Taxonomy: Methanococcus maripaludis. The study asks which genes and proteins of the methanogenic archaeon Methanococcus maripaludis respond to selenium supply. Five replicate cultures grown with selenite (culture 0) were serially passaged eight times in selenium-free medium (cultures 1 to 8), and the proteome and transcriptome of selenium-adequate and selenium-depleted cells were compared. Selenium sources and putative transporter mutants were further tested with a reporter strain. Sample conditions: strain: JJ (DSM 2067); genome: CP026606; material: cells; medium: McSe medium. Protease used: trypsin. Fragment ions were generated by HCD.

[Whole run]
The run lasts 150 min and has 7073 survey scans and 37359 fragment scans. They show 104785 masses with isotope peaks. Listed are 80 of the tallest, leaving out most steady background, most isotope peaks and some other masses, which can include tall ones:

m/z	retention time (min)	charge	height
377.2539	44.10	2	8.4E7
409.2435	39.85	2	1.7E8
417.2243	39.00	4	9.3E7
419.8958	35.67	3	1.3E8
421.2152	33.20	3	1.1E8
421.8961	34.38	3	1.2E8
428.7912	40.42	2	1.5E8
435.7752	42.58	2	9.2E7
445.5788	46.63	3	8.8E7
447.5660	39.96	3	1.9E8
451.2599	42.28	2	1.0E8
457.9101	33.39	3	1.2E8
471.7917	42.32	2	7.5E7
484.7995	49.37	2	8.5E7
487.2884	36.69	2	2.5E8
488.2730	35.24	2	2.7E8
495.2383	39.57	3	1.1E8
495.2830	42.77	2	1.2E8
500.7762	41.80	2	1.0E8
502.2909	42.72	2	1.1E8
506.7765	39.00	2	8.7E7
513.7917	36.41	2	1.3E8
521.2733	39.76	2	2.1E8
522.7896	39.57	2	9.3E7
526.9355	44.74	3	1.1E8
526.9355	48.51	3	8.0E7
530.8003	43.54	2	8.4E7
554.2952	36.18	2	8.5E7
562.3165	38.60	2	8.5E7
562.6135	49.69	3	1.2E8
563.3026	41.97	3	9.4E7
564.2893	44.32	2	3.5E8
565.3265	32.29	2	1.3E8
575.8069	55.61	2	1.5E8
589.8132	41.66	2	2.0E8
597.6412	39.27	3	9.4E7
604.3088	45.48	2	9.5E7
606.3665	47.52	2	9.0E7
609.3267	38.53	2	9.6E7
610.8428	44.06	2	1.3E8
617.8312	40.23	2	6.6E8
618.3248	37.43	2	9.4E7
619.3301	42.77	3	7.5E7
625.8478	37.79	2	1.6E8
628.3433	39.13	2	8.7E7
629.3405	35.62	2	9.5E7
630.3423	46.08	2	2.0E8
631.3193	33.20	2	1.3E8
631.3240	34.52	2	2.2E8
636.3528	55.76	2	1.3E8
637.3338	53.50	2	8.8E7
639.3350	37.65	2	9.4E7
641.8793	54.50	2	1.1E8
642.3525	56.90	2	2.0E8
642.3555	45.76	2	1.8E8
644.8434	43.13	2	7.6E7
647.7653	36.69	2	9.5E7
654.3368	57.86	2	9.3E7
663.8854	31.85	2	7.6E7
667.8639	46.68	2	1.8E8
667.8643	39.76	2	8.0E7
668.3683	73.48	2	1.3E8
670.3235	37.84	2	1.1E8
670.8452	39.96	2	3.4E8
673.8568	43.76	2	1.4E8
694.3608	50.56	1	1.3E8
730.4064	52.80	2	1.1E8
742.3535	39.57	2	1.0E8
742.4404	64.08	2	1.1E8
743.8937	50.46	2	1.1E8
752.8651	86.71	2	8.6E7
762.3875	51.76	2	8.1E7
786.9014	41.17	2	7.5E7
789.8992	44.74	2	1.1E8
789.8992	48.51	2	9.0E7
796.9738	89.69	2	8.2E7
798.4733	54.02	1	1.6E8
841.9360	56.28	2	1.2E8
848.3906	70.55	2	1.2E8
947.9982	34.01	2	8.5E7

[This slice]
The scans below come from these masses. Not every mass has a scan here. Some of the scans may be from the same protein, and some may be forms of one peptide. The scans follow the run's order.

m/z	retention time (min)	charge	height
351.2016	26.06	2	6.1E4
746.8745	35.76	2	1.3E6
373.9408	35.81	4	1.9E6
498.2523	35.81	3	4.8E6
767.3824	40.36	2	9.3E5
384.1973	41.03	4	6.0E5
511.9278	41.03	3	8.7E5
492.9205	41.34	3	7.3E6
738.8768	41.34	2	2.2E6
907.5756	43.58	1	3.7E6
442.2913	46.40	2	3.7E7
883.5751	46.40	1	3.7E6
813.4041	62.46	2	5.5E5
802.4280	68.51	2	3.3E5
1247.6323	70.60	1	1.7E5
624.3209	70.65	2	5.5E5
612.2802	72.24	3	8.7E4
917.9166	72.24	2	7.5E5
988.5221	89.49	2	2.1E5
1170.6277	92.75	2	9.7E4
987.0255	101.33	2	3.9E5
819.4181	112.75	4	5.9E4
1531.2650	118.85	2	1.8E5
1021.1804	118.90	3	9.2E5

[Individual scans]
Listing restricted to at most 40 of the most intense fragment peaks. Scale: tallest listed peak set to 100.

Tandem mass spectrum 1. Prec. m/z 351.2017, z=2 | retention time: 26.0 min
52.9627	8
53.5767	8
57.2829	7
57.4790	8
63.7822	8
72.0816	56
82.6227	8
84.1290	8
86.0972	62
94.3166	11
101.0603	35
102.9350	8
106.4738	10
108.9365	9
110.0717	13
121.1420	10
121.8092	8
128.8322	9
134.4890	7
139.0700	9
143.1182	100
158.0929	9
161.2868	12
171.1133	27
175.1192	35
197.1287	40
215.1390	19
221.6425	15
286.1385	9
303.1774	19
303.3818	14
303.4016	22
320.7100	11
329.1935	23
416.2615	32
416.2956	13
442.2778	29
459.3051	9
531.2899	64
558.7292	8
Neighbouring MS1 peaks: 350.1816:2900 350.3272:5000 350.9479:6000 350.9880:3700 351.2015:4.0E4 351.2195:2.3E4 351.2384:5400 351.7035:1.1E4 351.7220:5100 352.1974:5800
Peptide matches: {"AVDIAGR": 0.95}
Protein: Probable transcription termination protein NusA (nusA, A0A2L1CBV4)
Marked peaks: [(175.1192, "y1"), (303.1774, "y3"), (416.2615, "y4"), (531.2899, "y5"), (171.1133, "b2"), (286.1385, "b3"), (158.0929, "y1-NH3"), (143.1182, "a2"), (72.0816, "immonium V"), (86.0972, "immonium L/I")]

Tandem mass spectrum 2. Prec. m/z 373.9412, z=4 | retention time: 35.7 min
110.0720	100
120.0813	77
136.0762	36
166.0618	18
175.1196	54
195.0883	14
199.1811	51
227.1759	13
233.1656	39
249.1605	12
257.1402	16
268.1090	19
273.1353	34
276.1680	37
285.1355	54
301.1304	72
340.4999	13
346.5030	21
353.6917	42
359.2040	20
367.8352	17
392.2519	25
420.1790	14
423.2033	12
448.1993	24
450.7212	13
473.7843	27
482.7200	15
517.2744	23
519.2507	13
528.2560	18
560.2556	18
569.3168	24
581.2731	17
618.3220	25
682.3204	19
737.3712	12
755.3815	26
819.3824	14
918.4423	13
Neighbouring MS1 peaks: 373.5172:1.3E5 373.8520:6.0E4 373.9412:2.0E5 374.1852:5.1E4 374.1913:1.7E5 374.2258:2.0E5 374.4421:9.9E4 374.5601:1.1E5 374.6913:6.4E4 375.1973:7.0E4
Peptide matches: {"IIFHYHTGTM[+15.9949]TR": 0.99}
Protein: F420-dependent formate dehydrogenase 1 subunit alpha (fdhA1, Q6LXQ1)
Marked peaks: [(175.1196, "y1"), (276.1680, "y2"), (423.2033, "y3"), (581.2731, "y5"), (682.3204, "y6"), (819.3824, "y7"), (560.2556, "y9++"), (227.1759, "b2"), (359.2040, "y3-CH4SO"), (517.2744, "y5-CH4SO"), (618.3220, "y6-CH4SO"), (755.3815, "y7-CH4SO"), (918.4423, "y8-CH4SO"), (482.7200, "y8-H2O++"), (528.2560, "y9-CH4SO++"), (199.1811, "a2"), (257.1402, "internal FH-CO"), (273.1353, "internal HY-CO"), (285.1355, "internal FH"), (301.1304, "internal HY"), (448.1993, "internal FHY"), (110.0720, "immonium H"), (120.0813, "immonium F"), (136.0762, "immonium Y")]

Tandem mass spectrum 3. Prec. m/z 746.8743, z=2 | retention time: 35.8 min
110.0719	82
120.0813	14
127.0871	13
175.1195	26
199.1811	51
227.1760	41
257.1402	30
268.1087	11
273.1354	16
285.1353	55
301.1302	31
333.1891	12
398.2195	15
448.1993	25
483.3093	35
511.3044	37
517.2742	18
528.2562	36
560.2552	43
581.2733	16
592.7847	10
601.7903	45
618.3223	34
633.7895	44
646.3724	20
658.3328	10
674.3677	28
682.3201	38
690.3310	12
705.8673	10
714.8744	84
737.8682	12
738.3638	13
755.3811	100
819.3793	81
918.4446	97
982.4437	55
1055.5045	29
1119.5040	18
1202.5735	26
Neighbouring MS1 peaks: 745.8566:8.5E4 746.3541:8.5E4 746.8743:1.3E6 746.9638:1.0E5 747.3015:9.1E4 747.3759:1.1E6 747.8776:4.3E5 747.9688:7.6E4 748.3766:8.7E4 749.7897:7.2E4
Same neutral mass as scan 2, at another charge and at about the same time. Recurring here: that scan's b2, y1, y5, y6, y7 and y9++.
Peptide matches: {"IIFHYHTGTM[+15.9949]TR": 0.99}
Protein: F420-dependent formate dehydrogenase 1 subunit alpha (fdhA1, Q6LXQ1)
Marked peaks: [(175.1195, "y1"), (581.2733, "y5"), (682.3201, "y6"), (819.3793, "y7"), (982.4437, "y8"), (1119.5040, "y9"), (560.2552, "y9++"), (633.7895, "y10++"), (690.3310, "y11++"), (227.1760, "b2"), (511.3044, "b4"), (674.3677, "b5"), (517.2742, "y5-CH4SO"), (618.3223, "y6-CH4SO"), (755.3811, "y7-CH4SO"), (918.4446, "y8-CH4SO"), (1055.5045, "y9-CH4SO"), (528.2562, "y9-CH4SO++"), (1202.5735, "y10-CH4SO"), (601.7903, "y10-CH4SO++"), (658.3328, "y11-CH4SO++"), (199.1811, "a2"), (483.3093, "a4"), (646.3724, "a5"), (714.8744, "prec-CH4SO++"), (737.8682, "prec-H2O++"), (738.3638, "prec-NH3++"), (257.1402, "internal FH-CO"), (273.1354, "internal HY-CO"), (285.1353, "internal FH"), (301.1302, "internal HY"), (398.2195, "internal IFH"), (448.1993, "internal FHY"), (110.0719, "immonium H"), (120.0813, "immonium F")]

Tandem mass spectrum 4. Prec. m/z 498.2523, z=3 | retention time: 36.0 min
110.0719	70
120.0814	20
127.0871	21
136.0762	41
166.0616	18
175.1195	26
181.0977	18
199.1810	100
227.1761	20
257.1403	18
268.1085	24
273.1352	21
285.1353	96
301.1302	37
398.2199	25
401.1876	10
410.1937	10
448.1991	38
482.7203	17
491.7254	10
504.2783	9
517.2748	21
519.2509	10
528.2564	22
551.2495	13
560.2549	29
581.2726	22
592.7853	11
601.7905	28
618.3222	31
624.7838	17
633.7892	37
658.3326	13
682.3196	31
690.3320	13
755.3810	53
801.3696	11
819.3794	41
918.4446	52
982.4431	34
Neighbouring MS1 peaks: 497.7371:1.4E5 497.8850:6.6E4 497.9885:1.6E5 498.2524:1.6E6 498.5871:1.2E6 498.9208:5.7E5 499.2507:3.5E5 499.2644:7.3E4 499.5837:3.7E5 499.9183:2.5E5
The same neutral mass as scan 2, in a different charge state and at about the same time. Recurring here: that scan's b2, y1, y5, y6, y7 and y9++.
Peptide matches: {"IIFHYHTGTM[+15.9949]TR": 0.99}
Protein: F420-dependent formate dehydrogenase 1 subunit alpha (fdhA1, Q6LXQ1)
Marked peaks: [(175.1195, "y1"), (581.2726, "y5"), (682.3196, "y6"), (819.3794, "y7"), (410.1937, "y7++"), (982.4431, "y8"), (491.7254, "y8++"), (560.2549, "y9++"), (633.7892, "y10++"), (690.3320, "y11++"), (227.1761, "b2"), (517.2748, "y5-CH4SO"), (618.3222, "y6-CH4SO"), (755.3810, "y7-CH4SO"), (801.3696, "y7-H2O"), (401.1876, "y7-H2O++"), (918.4446, "y8-CH4SO"), (482.7203, "y8-H2O++"), (528.2564, "y9-CH4SO++"), (551.2495, "y9-H2O++"), (601.7905, "y10-CH4SO++"), (624.7838, "y10-H2O++"), (658.3326, "y11-CH4SO++"), (199.1810, "a2"), (257.1403, "internal FH-CO"), (273.1352, "internal HY-CO"), (285.1353, "internal FH"), (301.1302, "internal HY"), (398.2199, "internal IFH"), (448.1991, "internal FHY"), (110.0719, "immonium H"), (120.0814, "immonium F"), (136.0762, "immonium Y")]

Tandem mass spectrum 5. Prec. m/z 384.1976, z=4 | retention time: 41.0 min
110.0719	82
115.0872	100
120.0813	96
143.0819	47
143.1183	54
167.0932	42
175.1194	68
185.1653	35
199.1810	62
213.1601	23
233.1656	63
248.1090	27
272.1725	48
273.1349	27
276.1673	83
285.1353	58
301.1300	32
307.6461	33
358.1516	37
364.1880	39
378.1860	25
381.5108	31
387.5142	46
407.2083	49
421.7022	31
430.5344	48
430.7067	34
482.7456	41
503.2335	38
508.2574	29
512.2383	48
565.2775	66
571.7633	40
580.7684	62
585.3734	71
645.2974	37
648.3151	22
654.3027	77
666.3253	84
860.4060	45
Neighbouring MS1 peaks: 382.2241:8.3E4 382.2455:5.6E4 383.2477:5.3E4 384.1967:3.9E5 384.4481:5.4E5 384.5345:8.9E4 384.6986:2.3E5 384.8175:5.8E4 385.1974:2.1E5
Relative to scan 2, this peptide measures about 41.03 Da heavier. Shared peaks include that scan's y1 and y2. Shifted by that mass, divided by the ion's charge: scan 2's y7 to 860.4060, y9++ to 580.7684.
Peptide matches: {"IIFHYH[+57.0215]TGTMTR": 0.90}
Protein: F420-dependent formate dehydrogenase 1 subunit alpha (fdhA1, Q6LXQ1)
Marked peaks: [(175.1194, "y1"), (276.1673, "y2"), (407.2083, "y3"), (508.2574, "y4"), (565.2775, "y5"), (666.3253, "y6"), (860.4060, "y7"), (430.7067, "y7++"), (512.2383, "y8++"), (580.7684, "y9++"), (387.5142, "y9+++"), (654.3027, "y10++"), (648.3151, "y6-H2O"), (421.7022, "y7-H2O++"), (503.2335, "y8-H2O++"), (571.7633, "y9-H2O++"), (645.2974, "y10-H2O++"), (199.1810, "a2"), (273.1349, "internal HY-CO"), (285.1353, "internal FH"), (301.1300, "internal HY"), (358.1516, "internal YH[+57.0215]"), (110.0719, "immonium H"), (120.0813, "immonium F")]

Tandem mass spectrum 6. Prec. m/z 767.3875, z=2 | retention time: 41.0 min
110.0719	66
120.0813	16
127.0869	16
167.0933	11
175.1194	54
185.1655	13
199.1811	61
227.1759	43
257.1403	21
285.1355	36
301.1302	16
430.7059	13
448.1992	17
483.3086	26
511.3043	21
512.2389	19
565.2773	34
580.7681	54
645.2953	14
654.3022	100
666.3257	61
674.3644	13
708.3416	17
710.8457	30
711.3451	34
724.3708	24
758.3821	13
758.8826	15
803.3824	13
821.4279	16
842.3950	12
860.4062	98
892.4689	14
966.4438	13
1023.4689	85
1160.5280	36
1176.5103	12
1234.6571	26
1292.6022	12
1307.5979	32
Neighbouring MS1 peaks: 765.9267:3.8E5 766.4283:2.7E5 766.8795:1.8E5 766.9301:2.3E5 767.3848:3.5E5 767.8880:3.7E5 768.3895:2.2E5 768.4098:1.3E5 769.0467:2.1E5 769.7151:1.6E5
Same neutral mass as scan 5, in a different charge state and at about the same time. Recurring here: that scan's y1, y5, y6, y7, y7++, y8++, y9++ and y10++.
Peptide matches: {"IIFHYH[+57.0215]TGTMTR": 0.75, "something unlisted": 0.25}
Protein: F420-dependent formate dehydrogenase 1 subunit alpha (fdhA1, Q6LXQ1), if the peptide is right
Marked peaks: [(175.1194, "y1"), (565.2773, "y5"), (666.3257, "y6"), (860.4062, "y7"), (430.7059, "y7++"), (1023.4689, "y8"), (512.2389, "y8++"), (1160.5280, "y9"), (580.7681, "y9++"), (1307.5979, "y10"), (654.3022, "y10++"), (710.8457, "y11++"), (227.1759, "b2"), (511.3043, "b4"), (674.3644, "b5"), (842.3950, "y7-H2O"), (645.2953, "y10-H2O++"), (199.1811, "a2"), (483.3086, "a4"), (758.3821, "prec-H2O++"), (257.1403, "internal FH-CO"), (285.1355, "internal FH"), (301.1302, "internal HY"), (448.1992, "internal FHY"), (110.0719, "immonium H"), (120.0813, "immonium F"), (711.3451, "y11++ isotope"), (758.8826, "prec-H2O++ isotope")]

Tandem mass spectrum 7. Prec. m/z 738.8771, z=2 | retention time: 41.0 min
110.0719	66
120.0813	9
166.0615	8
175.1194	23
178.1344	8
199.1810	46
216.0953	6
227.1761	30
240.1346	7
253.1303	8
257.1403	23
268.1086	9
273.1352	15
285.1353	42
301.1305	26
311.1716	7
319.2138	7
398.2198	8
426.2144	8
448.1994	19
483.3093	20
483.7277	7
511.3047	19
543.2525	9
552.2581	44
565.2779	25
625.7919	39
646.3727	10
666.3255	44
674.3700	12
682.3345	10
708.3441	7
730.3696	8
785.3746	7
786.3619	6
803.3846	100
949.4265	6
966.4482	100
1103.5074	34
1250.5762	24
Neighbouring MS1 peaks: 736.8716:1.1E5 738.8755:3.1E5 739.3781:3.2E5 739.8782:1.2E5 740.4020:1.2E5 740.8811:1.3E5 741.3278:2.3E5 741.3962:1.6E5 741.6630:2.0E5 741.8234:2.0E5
Relative to scan 5, this peptide measures about 57.02 Da lighter. Recurring here: that scan's y1, y5 and y6. Shifted by that mass, divided by the ion's charge: scan 5's y7 to 803.3846, y8++ to 483.7277, y9++ to 552.2581, y10++ to 625.7919.
Peptide matches: {"IIFHYHTGTMTR": 0.99}
Protein: F420-dependent formate dehydrogenase 1 subunit alpha (fdhA1, Q6LXQ1)
Marked peaks: [(175.1194, "y1"), (565.2779, "y5"), (666.3255, "y6"), (803.3846, "y7"), (966.4482, "y8"), (483.7277, "y8++"), (1103.5074, "y9"), (552.2581, "y9++"), (1250.5762, "y10"), (625.7919, "y10++"), (682.3345, "y11++"), (227.1761, "b2"), (511.3047, "b4"), (674.3700, "b5"), (785.3746, "y7-H2O"), (786.3619, "y7-NH3"), (949.4265, "y8-NH3"), (543.2525, "y9-H2O++"), (199.1810, "a2"), (483.3093, "a4"), (646.3727, "a5"), (730.3696, "prec-NH3++"), (257.1403, "internal FH-CO"), (273.1352, "internal HY-CO"), (285.1353, "internal FH"), (301.1305, "internal HY"), (398.2198, "internal IFH"), (448.1994, "internal FHY"), (110.0719, "immonium H"), (120.0813, "immonium F")]

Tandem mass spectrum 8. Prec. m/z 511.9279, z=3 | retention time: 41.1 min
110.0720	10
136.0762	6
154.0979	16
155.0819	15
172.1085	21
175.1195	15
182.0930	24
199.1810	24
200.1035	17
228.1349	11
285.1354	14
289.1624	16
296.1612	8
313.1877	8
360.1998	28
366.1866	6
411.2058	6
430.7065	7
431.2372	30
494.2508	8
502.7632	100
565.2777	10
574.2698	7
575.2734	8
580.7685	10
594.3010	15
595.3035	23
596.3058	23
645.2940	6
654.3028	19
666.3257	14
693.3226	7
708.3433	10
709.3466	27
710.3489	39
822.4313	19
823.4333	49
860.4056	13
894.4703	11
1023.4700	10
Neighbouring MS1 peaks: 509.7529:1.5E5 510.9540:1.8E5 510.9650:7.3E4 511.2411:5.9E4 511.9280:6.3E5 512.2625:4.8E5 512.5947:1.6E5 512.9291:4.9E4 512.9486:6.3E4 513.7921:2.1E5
Same neutral mass as scan 5, at another charge and at about the same time. Recurring here: scan 5's y1, y5, y6, y7, y7++, y9++ and y10++.
Peptide matches: {"IIFHYH[+57.0215]TGTMTR": 0.90}
Protein: F420-dependent formate dehydrogenase 1 subunit alpha (fdhA1, Q6LXQ1)
Marked peaks: [(175.1195, "y1"), (565.2777, "y5"), (666.3257, "y6"), (860.4056, "y7"), (430.7065, "y7++"), (1023.4700, "y8"), (580.7685, "y9++"), (654.3028, "y10++"), (645.2940, "y10-H2O++"), (199.1810, "a2"), (110.0720, "immonium H"), (136.0762, "immonium Y")]

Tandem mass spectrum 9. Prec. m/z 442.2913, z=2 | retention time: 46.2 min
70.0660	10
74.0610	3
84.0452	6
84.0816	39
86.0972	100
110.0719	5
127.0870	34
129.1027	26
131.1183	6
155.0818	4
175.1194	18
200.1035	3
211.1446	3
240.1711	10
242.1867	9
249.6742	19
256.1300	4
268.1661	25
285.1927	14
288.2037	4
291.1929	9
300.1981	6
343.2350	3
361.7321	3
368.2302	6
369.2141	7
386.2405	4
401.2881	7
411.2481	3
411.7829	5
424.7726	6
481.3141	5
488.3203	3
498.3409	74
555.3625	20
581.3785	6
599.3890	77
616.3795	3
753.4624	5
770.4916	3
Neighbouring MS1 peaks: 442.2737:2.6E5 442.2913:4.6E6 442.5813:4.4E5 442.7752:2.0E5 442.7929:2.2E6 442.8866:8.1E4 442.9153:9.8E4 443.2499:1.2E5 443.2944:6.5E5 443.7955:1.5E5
Peptide matches: {"LK[+43.0058]TPLIR": 0.90}
Protein: F420-dependent formate dehydrogenase 1 subunit alpha (fdhA1, Q6LXQ1)
Marked peaks: [(175.1194, "y1"), (288.2037, "y2"), (401.2881, "y3"), (498.3409, "y4"), (249.6742, "y4++"), (599.3890, "y5"), (300.1981, "y5++"), (770.4916, "y6"), (285.1927, "b2"), (386.2405, "b3"), (481.3141, "y4-NH3"), (581.3785, "y5-H2O"), (291.1929, "y5-H2O++"), (753.4624, "y6-NH3"), (268.1661, "b2-NH3"), (368.2302, "b3-H2O"), (369.2141, "b3-NH3"), (211.1446, "internal PL"), (70.0660, "immonium P"), (74.0610, "immonium T"), (86.0972, "immonium L/I")]

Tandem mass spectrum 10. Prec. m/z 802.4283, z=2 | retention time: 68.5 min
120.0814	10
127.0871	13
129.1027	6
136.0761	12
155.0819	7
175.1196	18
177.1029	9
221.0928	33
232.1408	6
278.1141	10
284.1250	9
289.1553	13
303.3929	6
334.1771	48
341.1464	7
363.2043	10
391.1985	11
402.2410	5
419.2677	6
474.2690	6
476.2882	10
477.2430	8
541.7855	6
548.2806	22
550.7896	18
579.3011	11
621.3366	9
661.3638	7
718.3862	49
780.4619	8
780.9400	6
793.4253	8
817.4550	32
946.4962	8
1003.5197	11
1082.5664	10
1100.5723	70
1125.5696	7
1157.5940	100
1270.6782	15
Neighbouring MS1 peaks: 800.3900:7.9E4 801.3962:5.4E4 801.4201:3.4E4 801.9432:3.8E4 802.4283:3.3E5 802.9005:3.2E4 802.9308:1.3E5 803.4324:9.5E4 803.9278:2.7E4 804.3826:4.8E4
Peptide matches: {"YGLLGPGEVGIATSNR": 0.99}
Protein: 3-isopropylmalate dehydratase large subunit (dmdA_2, A0A2L1CCG6)
Marked peaks: [(175.1196, "y1"), (477.2430, "y4"), (548.2806, "y5"), (661.3638, "y6"), (718.3862, "y7"), (817.4550, "y8"), (946.4962, "y9"), (1003.5197, "y10"), (1100.5723, "y11"), (550.7896, "y11++"), (1157.5940, "y12"), (579.3011, "y12++"), (1270.6782, "y13"), (221.0928, "b2"), (334.1771, "b3"), (1082.5664, "y11-H2O"), (541.7855, "y11-H2O++"), (793.4253, "prec-H2O++"), (127.0871, "internal GP-CO"), (155.0819, "internal GP"), (284.1250, "internal PGE"), (341.1464, "internal GPGE"), (136.0761, "immonium Y")]

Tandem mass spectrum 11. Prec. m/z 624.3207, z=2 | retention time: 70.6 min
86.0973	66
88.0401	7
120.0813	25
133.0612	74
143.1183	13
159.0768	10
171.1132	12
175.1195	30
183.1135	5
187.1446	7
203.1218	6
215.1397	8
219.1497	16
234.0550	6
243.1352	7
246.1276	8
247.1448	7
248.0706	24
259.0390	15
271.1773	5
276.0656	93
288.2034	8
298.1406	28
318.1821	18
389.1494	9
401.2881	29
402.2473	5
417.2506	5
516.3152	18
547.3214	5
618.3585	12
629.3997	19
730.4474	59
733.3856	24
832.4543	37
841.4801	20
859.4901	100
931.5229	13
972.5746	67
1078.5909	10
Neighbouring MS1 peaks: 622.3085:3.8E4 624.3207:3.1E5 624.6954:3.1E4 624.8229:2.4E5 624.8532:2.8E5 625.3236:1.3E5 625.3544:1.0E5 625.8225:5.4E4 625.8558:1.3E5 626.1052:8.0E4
Peptide matches: {"DC[+57.0215]IETLDIIR": 0.99}
Protein: Uncharacterized protein (HNP87_001812, A0A2L1C8F3)
Marked peaks: [(175.1195, "y1"), (288.2034, "y2"), (401.2881, "y3"), (516.3152, "y4"), (629.3997, "y5"), (730.4474, "y6"), (859.4901, "y7"), (972.5746, "y8"), (276.0656, "b2"), (389.1494, "b3"), (271.1773, "y2-NH3"), (841.4801, "y7-H2O"), (88.0401, "a1"), (248.0706, "a2"), (187.1446, "internal TL-CO"), (215.1397, "internal TL"), (243.1352, "internal IE"), (86.0973, "immonium L/I")]
Probable second peptide in the scan: AVFVVDATGTIR (2+), giving b2 171.1132, b3 318.1821, b4 417.2506, y5 547.3214, y6 618.3585, y7 733.3856, y8 832.4543, y9 931.5229, y10 1078.5909

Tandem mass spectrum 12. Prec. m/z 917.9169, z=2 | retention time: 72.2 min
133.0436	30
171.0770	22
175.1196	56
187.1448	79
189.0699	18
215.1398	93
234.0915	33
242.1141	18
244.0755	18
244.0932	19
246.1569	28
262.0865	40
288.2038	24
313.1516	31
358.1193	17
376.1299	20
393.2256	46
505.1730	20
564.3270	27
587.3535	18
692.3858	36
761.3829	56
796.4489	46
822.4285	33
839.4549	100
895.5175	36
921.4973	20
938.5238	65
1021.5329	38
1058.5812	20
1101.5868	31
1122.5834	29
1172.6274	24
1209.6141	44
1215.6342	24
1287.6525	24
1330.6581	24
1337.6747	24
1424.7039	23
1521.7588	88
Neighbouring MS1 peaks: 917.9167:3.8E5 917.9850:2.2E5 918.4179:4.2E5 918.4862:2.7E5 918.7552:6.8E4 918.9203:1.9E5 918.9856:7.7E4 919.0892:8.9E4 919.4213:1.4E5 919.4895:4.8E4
Peptide matches: {"C[+57.0215]TNEDNYVFQK[+43.0058]FAR": 0.90}
Protein: F420-dependent formate dehydrogenase 1 subunit alpha (fdhA1, Q6LXQ1)
Marked peaks: [(175.1196, "y1"), (246.1569, "y2"), (393.2256, "y3"), (564.3270, "y4"), (692.3858, "y5"), (839.4549, "y6"), (938.5238, "y7"), (1101.5868, "y8"), (1215.6342, "y9"), (1330.6581, "y10"), (262.0865, "b2"), (376.1299, "b3"), (505.1730, "b4"), (822.4285, "y6-NH3"), (921.4973, "y7-NH3"), (244.0755, "b2-H2O"), (358.1193, "b3-H2O"), (133.0436, "a1"), (234.0915, "a2"), (244.0932, "internal NE")]

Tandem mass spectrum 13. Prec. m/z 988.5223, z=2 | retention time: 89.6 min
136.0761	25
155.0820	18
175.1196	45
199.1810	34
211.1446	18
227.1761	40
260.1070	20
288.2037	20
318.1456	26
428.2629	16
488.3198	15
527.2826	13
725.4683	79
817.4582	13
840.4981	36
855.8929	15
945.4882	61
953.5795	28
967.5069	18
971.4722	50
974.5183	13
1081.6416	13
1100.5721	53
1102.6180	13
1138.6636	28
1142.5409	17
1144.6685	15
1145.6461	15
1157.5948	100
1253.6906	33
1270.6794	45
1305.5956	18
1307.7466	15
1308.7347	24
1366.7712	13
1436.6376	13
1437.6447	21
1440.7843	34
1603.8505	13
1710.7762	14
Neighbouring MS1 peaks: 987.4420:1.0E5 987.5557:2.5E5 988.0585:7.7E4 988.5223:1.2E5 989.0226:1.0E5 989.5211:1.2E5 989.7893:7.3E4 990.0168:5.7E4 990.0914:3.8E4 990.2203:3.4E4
Relative to scan 10, this peptide measures about 372.19 Da heavier. Shared peaks include scan 10's y1, y8, y11, y12 and y13.
Peptide matches: {"MGALYGLLGPGEVGIATSNR": 0.90}
Protein: 3-isopropylmalate dehydratase large subunit (dmdA_2, A0A2L1CCG6)
Marked peaks: [(175.1196, "y1"), (817.4582, "y8"), (1100.5721, "y11"), (1157.5948, "y12"), (1270.6794, "y13"), (1440.7843, "y15"), (1603.8505, "y16"), (260.1070, "b3"), (136.0761, "immonium Y")]

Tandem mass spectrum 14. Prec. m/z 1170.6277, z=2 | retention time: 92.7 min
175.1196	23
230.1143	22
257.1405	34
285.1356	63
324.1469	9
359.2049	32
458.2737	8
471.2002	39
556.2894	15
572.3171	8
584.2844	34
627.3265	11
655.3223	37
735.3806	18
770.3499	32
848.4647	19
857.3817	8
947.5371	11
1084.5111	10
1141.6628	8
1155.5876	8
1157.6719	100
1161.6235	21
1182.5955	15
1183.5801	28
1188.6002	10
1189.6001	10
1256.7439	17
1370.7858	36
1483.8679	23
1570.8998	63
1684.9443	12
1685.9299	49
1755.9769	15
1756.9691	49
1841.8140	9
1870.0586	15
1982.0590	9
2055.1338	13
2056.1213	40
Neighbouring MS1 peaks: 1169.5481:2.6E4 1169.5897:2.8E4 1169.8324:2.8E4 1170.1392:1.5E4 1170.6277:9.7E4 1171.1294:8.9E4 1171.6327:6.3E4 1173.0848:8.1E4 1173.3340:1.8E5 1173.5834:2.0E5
Peptide matches: {"HFGEIAN[+0.9840]SINVPIVLYNVPSR": 0.99}
Protein: 4-hydroxy-tetrahydrodipicolinate synthase (dapA, Q6LZP8)
Marked peaks: [(175.1196, "y1"), (359.2049, "y3"), (458.2737, "y4"), (572.3171, "y5"), (735.3806, "y6"), (848.4647, "y7"), (947.5371, "y8"), (1157.6719, "y10"), (1256.7439, "y11"), (1370.7858, "y12"), (1483.8679, "y13"), (1570.8998, "y14"), (1685.9299, "y15"), (1756.9691, "y16"), (1870.0586, "y17"), (2056.1213, "y19"), (285.1356, "b2"), (471.2002, "b4"), (584.2844, "b5"), (655.3223, "b6"), (770.3499, "b7"), (857.3817, "b8"), (1084.5111, "b10"), (1183.5801, "b11"), (1982.0590, "b18"), (324.1469, "b3-H2O"), (257.1405, "a2"), (556.2894, "a5"), (627.3265, "a6"), (1155.5876, "a11"), (1161.6235, "prec-H2O++")]

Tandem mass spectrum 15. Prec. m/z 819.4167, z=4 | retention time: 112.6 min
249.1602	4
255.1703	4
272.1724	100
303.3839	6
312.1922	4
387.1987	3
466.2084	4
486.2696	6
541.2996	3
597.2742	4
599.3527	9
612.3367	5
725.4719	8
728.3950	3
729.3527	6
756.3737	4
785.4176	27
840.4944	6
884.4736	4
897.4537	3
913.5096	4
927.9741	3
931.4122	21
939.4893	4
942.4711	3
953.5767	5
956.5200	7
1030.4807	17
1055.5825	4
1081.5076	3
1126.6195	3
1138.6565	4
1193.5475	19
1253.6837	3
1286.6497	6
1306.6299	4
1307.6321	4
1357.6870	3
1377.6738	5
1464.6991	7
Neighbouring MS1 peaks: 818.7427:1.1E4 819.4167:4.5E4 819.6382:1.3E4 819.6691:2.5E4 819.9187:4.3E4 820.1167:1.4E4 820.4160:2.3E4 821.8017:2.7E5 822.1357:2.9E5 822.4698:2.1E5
Peptide matches: {"GREGSLESDVYLASPITAAAC[+57.0215]AVK[+43.0058]GEIVDPR": 0.90}
Protein: 3-isopropylmalate dehydratase large subunit (dmdA_2, A0A2L1CCG6)
Marked peaks: [(272.1724, "y2"), (387.1987, "y3"), (486.2696, "y4"), (599.3527, "y5"), (728.3950, "y6"), (785.4176, "y7"), (956.5200, "y8"), (1055.5825, "y9"), (1126.6195, "y10"), (1286.6497, "y11"), (1357.6870, "y12"), (729.3527, "b7"), (931.4122, "b9"), (466.2084, "b9++"), (1030.4807, "b10"), (1193.5475, "b11"), (597.2742, "b11++"), (1306.6299, "b12"), (1377.6738, "b13"), (1464.6991, "b14"), (939.4893, "y8-NH3"), (897.4537, "y17-NH3++"), (312.1922, "internal PIT"), (1307.6321, "b12 isotope")]

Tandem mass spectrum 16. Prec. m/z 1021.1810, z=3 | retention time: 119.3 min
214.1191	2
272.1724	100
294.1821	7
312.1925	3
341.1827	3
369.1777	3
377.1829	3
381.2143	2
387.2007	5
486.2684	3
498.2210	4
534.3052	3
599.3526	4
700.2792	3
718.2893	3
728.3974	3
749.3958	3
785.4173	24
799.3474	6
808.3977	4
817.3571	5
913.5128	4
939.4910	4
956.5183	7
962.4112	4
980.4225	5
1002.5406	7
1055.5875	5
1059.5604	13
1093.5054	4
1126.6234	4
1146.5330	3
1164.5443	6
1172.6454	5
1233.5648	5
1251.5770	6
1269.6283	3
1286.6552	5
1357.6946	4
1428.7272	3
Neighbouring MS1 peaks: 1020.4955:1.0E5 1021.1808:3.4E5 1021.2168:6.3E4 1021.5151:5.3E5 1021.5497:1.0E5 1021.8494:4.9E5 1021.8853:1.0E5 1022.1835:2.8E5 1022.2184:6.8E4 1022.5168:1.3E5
Relative to scan 15, the neutral mass is about 213.12 Da lighter. The peaks in common include that scan's y5, y6, y7, y8, y9, y10, y11 and y12. Moved by the same mass: scan 15's b9 to 718.2893 (b7 here), b10 to 817.3571 (b8 here), b11 to 980.4225 (b9 here), b12 to 1093.5054 (b10 here), b13 to 1164.5443 (b11 here).
Peptide matches: {"EGSLESDVYLASPITAAAC[+57.0215]AVK[+43.0058]GEIVDPR": 0.90}
Protein: 3-isopropylmalate dehydratase large subunit (dmdA_2, A0A2L1CCG6)
Marked peaks: [(272.1724, "y2"), (387.2007, "y3"), (486.2684, "y4"), (599.3526, "y5"), (728.3974, "y6"), (785.4173, "y7"), (956.5183, "y8"), (1055.5875, "y9"), (1126.6234, "y10"), (1286.6552, "y11"), (1357.6946, "y12"), (1428.7272, "y13"), (718.2893, "b7"), (817.3571, "b8"), (980.4225, "b9"), (1093.5054, "b10"), (1164.5443, "b11"), (1251.5770, "b12"), (939.4910, "y8-NH3"), (1269.6283, "y11-NH3"), (369.1777, "b4-H2O"), (498.2210, "b5-H2O"), (700.2792, "b7-H2O"), (799.3474, "b8-H2O"), (962.4112, "b9-H2O"), (1146.5330, "b11-H2O"), (1233.5648, "b12-H2O"), (214.1191, "internal AAA"), (294.1821, "internal PIT-H2O"), (312.1925, "internal PIT")]

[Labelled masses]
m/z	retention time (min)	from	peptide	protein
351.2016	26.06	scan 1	AVDIAGR	nusA
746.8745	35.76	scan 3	IIFHYHTGTM[+15.9949]TR	fdhA1
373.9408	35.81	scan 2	IIFHYHTGTM[+15.9949]TR	fdhA1
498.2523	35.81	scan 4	IIFHYHTGTM[+15.9949]TR	fdhA1
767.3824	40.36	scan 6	IIFHYH[+57.0215]TGTMTR (uncertain)	fdhA1, if the peptide is right
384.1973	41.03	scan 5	IIFHYH[+57.0215]TGTMTR	fdhA1
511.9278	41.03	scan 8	IIFHYH[+57.0215]TGTMTR	fdhA1
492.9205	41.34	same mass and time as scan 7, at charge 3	IIFHYHTGTMTR	fdhA1
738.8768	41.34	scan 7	IIFHYHTGTMTR	fdhA1
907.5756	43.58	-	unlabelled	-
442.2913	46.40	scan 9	LK[+43.0058]TPLIR	fdhA1
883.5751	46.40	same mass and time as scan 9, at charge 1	LK[+43.0058]TPLIR	fdhA1
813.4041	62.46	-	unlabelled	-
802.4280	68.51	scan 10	YGLLGPGEVGIATSNR	3-isopropylmalate dehydratase large subunit (A0A2L1CCG6)
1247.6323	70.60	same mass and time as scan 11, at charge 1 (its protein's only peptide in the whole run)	DC[+57.0215]IETLDIIR	Uncharacterized protein (A0A2L1C8F3) (rests on one peptide)
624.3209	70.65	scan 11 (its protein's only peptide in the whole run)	DC[+57.0215]IETLDIIR	Uncharacterized protein (A0A2L1C8F3) (rests on one peptide)
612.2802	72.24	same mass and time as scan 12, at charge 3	C[+57.0215]TNEDNYVFQK[+43.0058]FAR	fdhA1
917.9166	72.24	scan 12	C[+57.0215]TNEDNYVFQK[+43.0058]FAR	fdhA1
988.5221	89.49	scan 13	MGALYGLLGPGEVGIATSNR	3-isopropylmalate dehydratase large subunit (A0A2L1CCG6)
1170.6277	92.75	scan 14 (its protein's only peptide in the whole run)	HFGEIAN[+0.9840]SINVPIVLYNVPSR	dapA (rests on one peptide)
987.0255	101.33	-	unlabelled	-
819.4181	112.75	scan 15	GREGSLESDVYLASPITAAAC[+57.0215]AVK[+43.0058]GEIVDPR	3-isopropylmalate dehydratase large subunit (A0A2L1CCG6)
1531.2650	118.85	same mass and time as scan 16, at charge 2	EGSLESDVYLASPITAAAC[+57.0215]AVK[+43.0058]GEIVDPR	3-isopropylmalate dehydratase large subunit (A0A2L1CCG6)
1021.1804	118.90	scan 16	EGSLESDVYLASPITAAAC[+57.0215]AVK[+43.0058]GEIVDPR	3-isopropylmalate dehydratase large subunit (A0A2L1CCG6)

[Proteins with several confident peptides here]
- Scans 2, 3, 4, 5, 7, 8, 9 and 12: 3 peptides of F420-dependent formate dehydrogenase 1 subunit alpha (fdhA1, Q6LXQ1). These scans cover residues 61-67, 104-117 and 569-580 of its 674 residues. Scan 6 may belong here too.
- Scans 10, 13, 15 and 16: 4 peptides of 3-isopropylmalate dehydratase large subunit (dmdA_2, A0A2L1CCG6). These scans cover residues 369-388 and 392-422 of its 424 residues.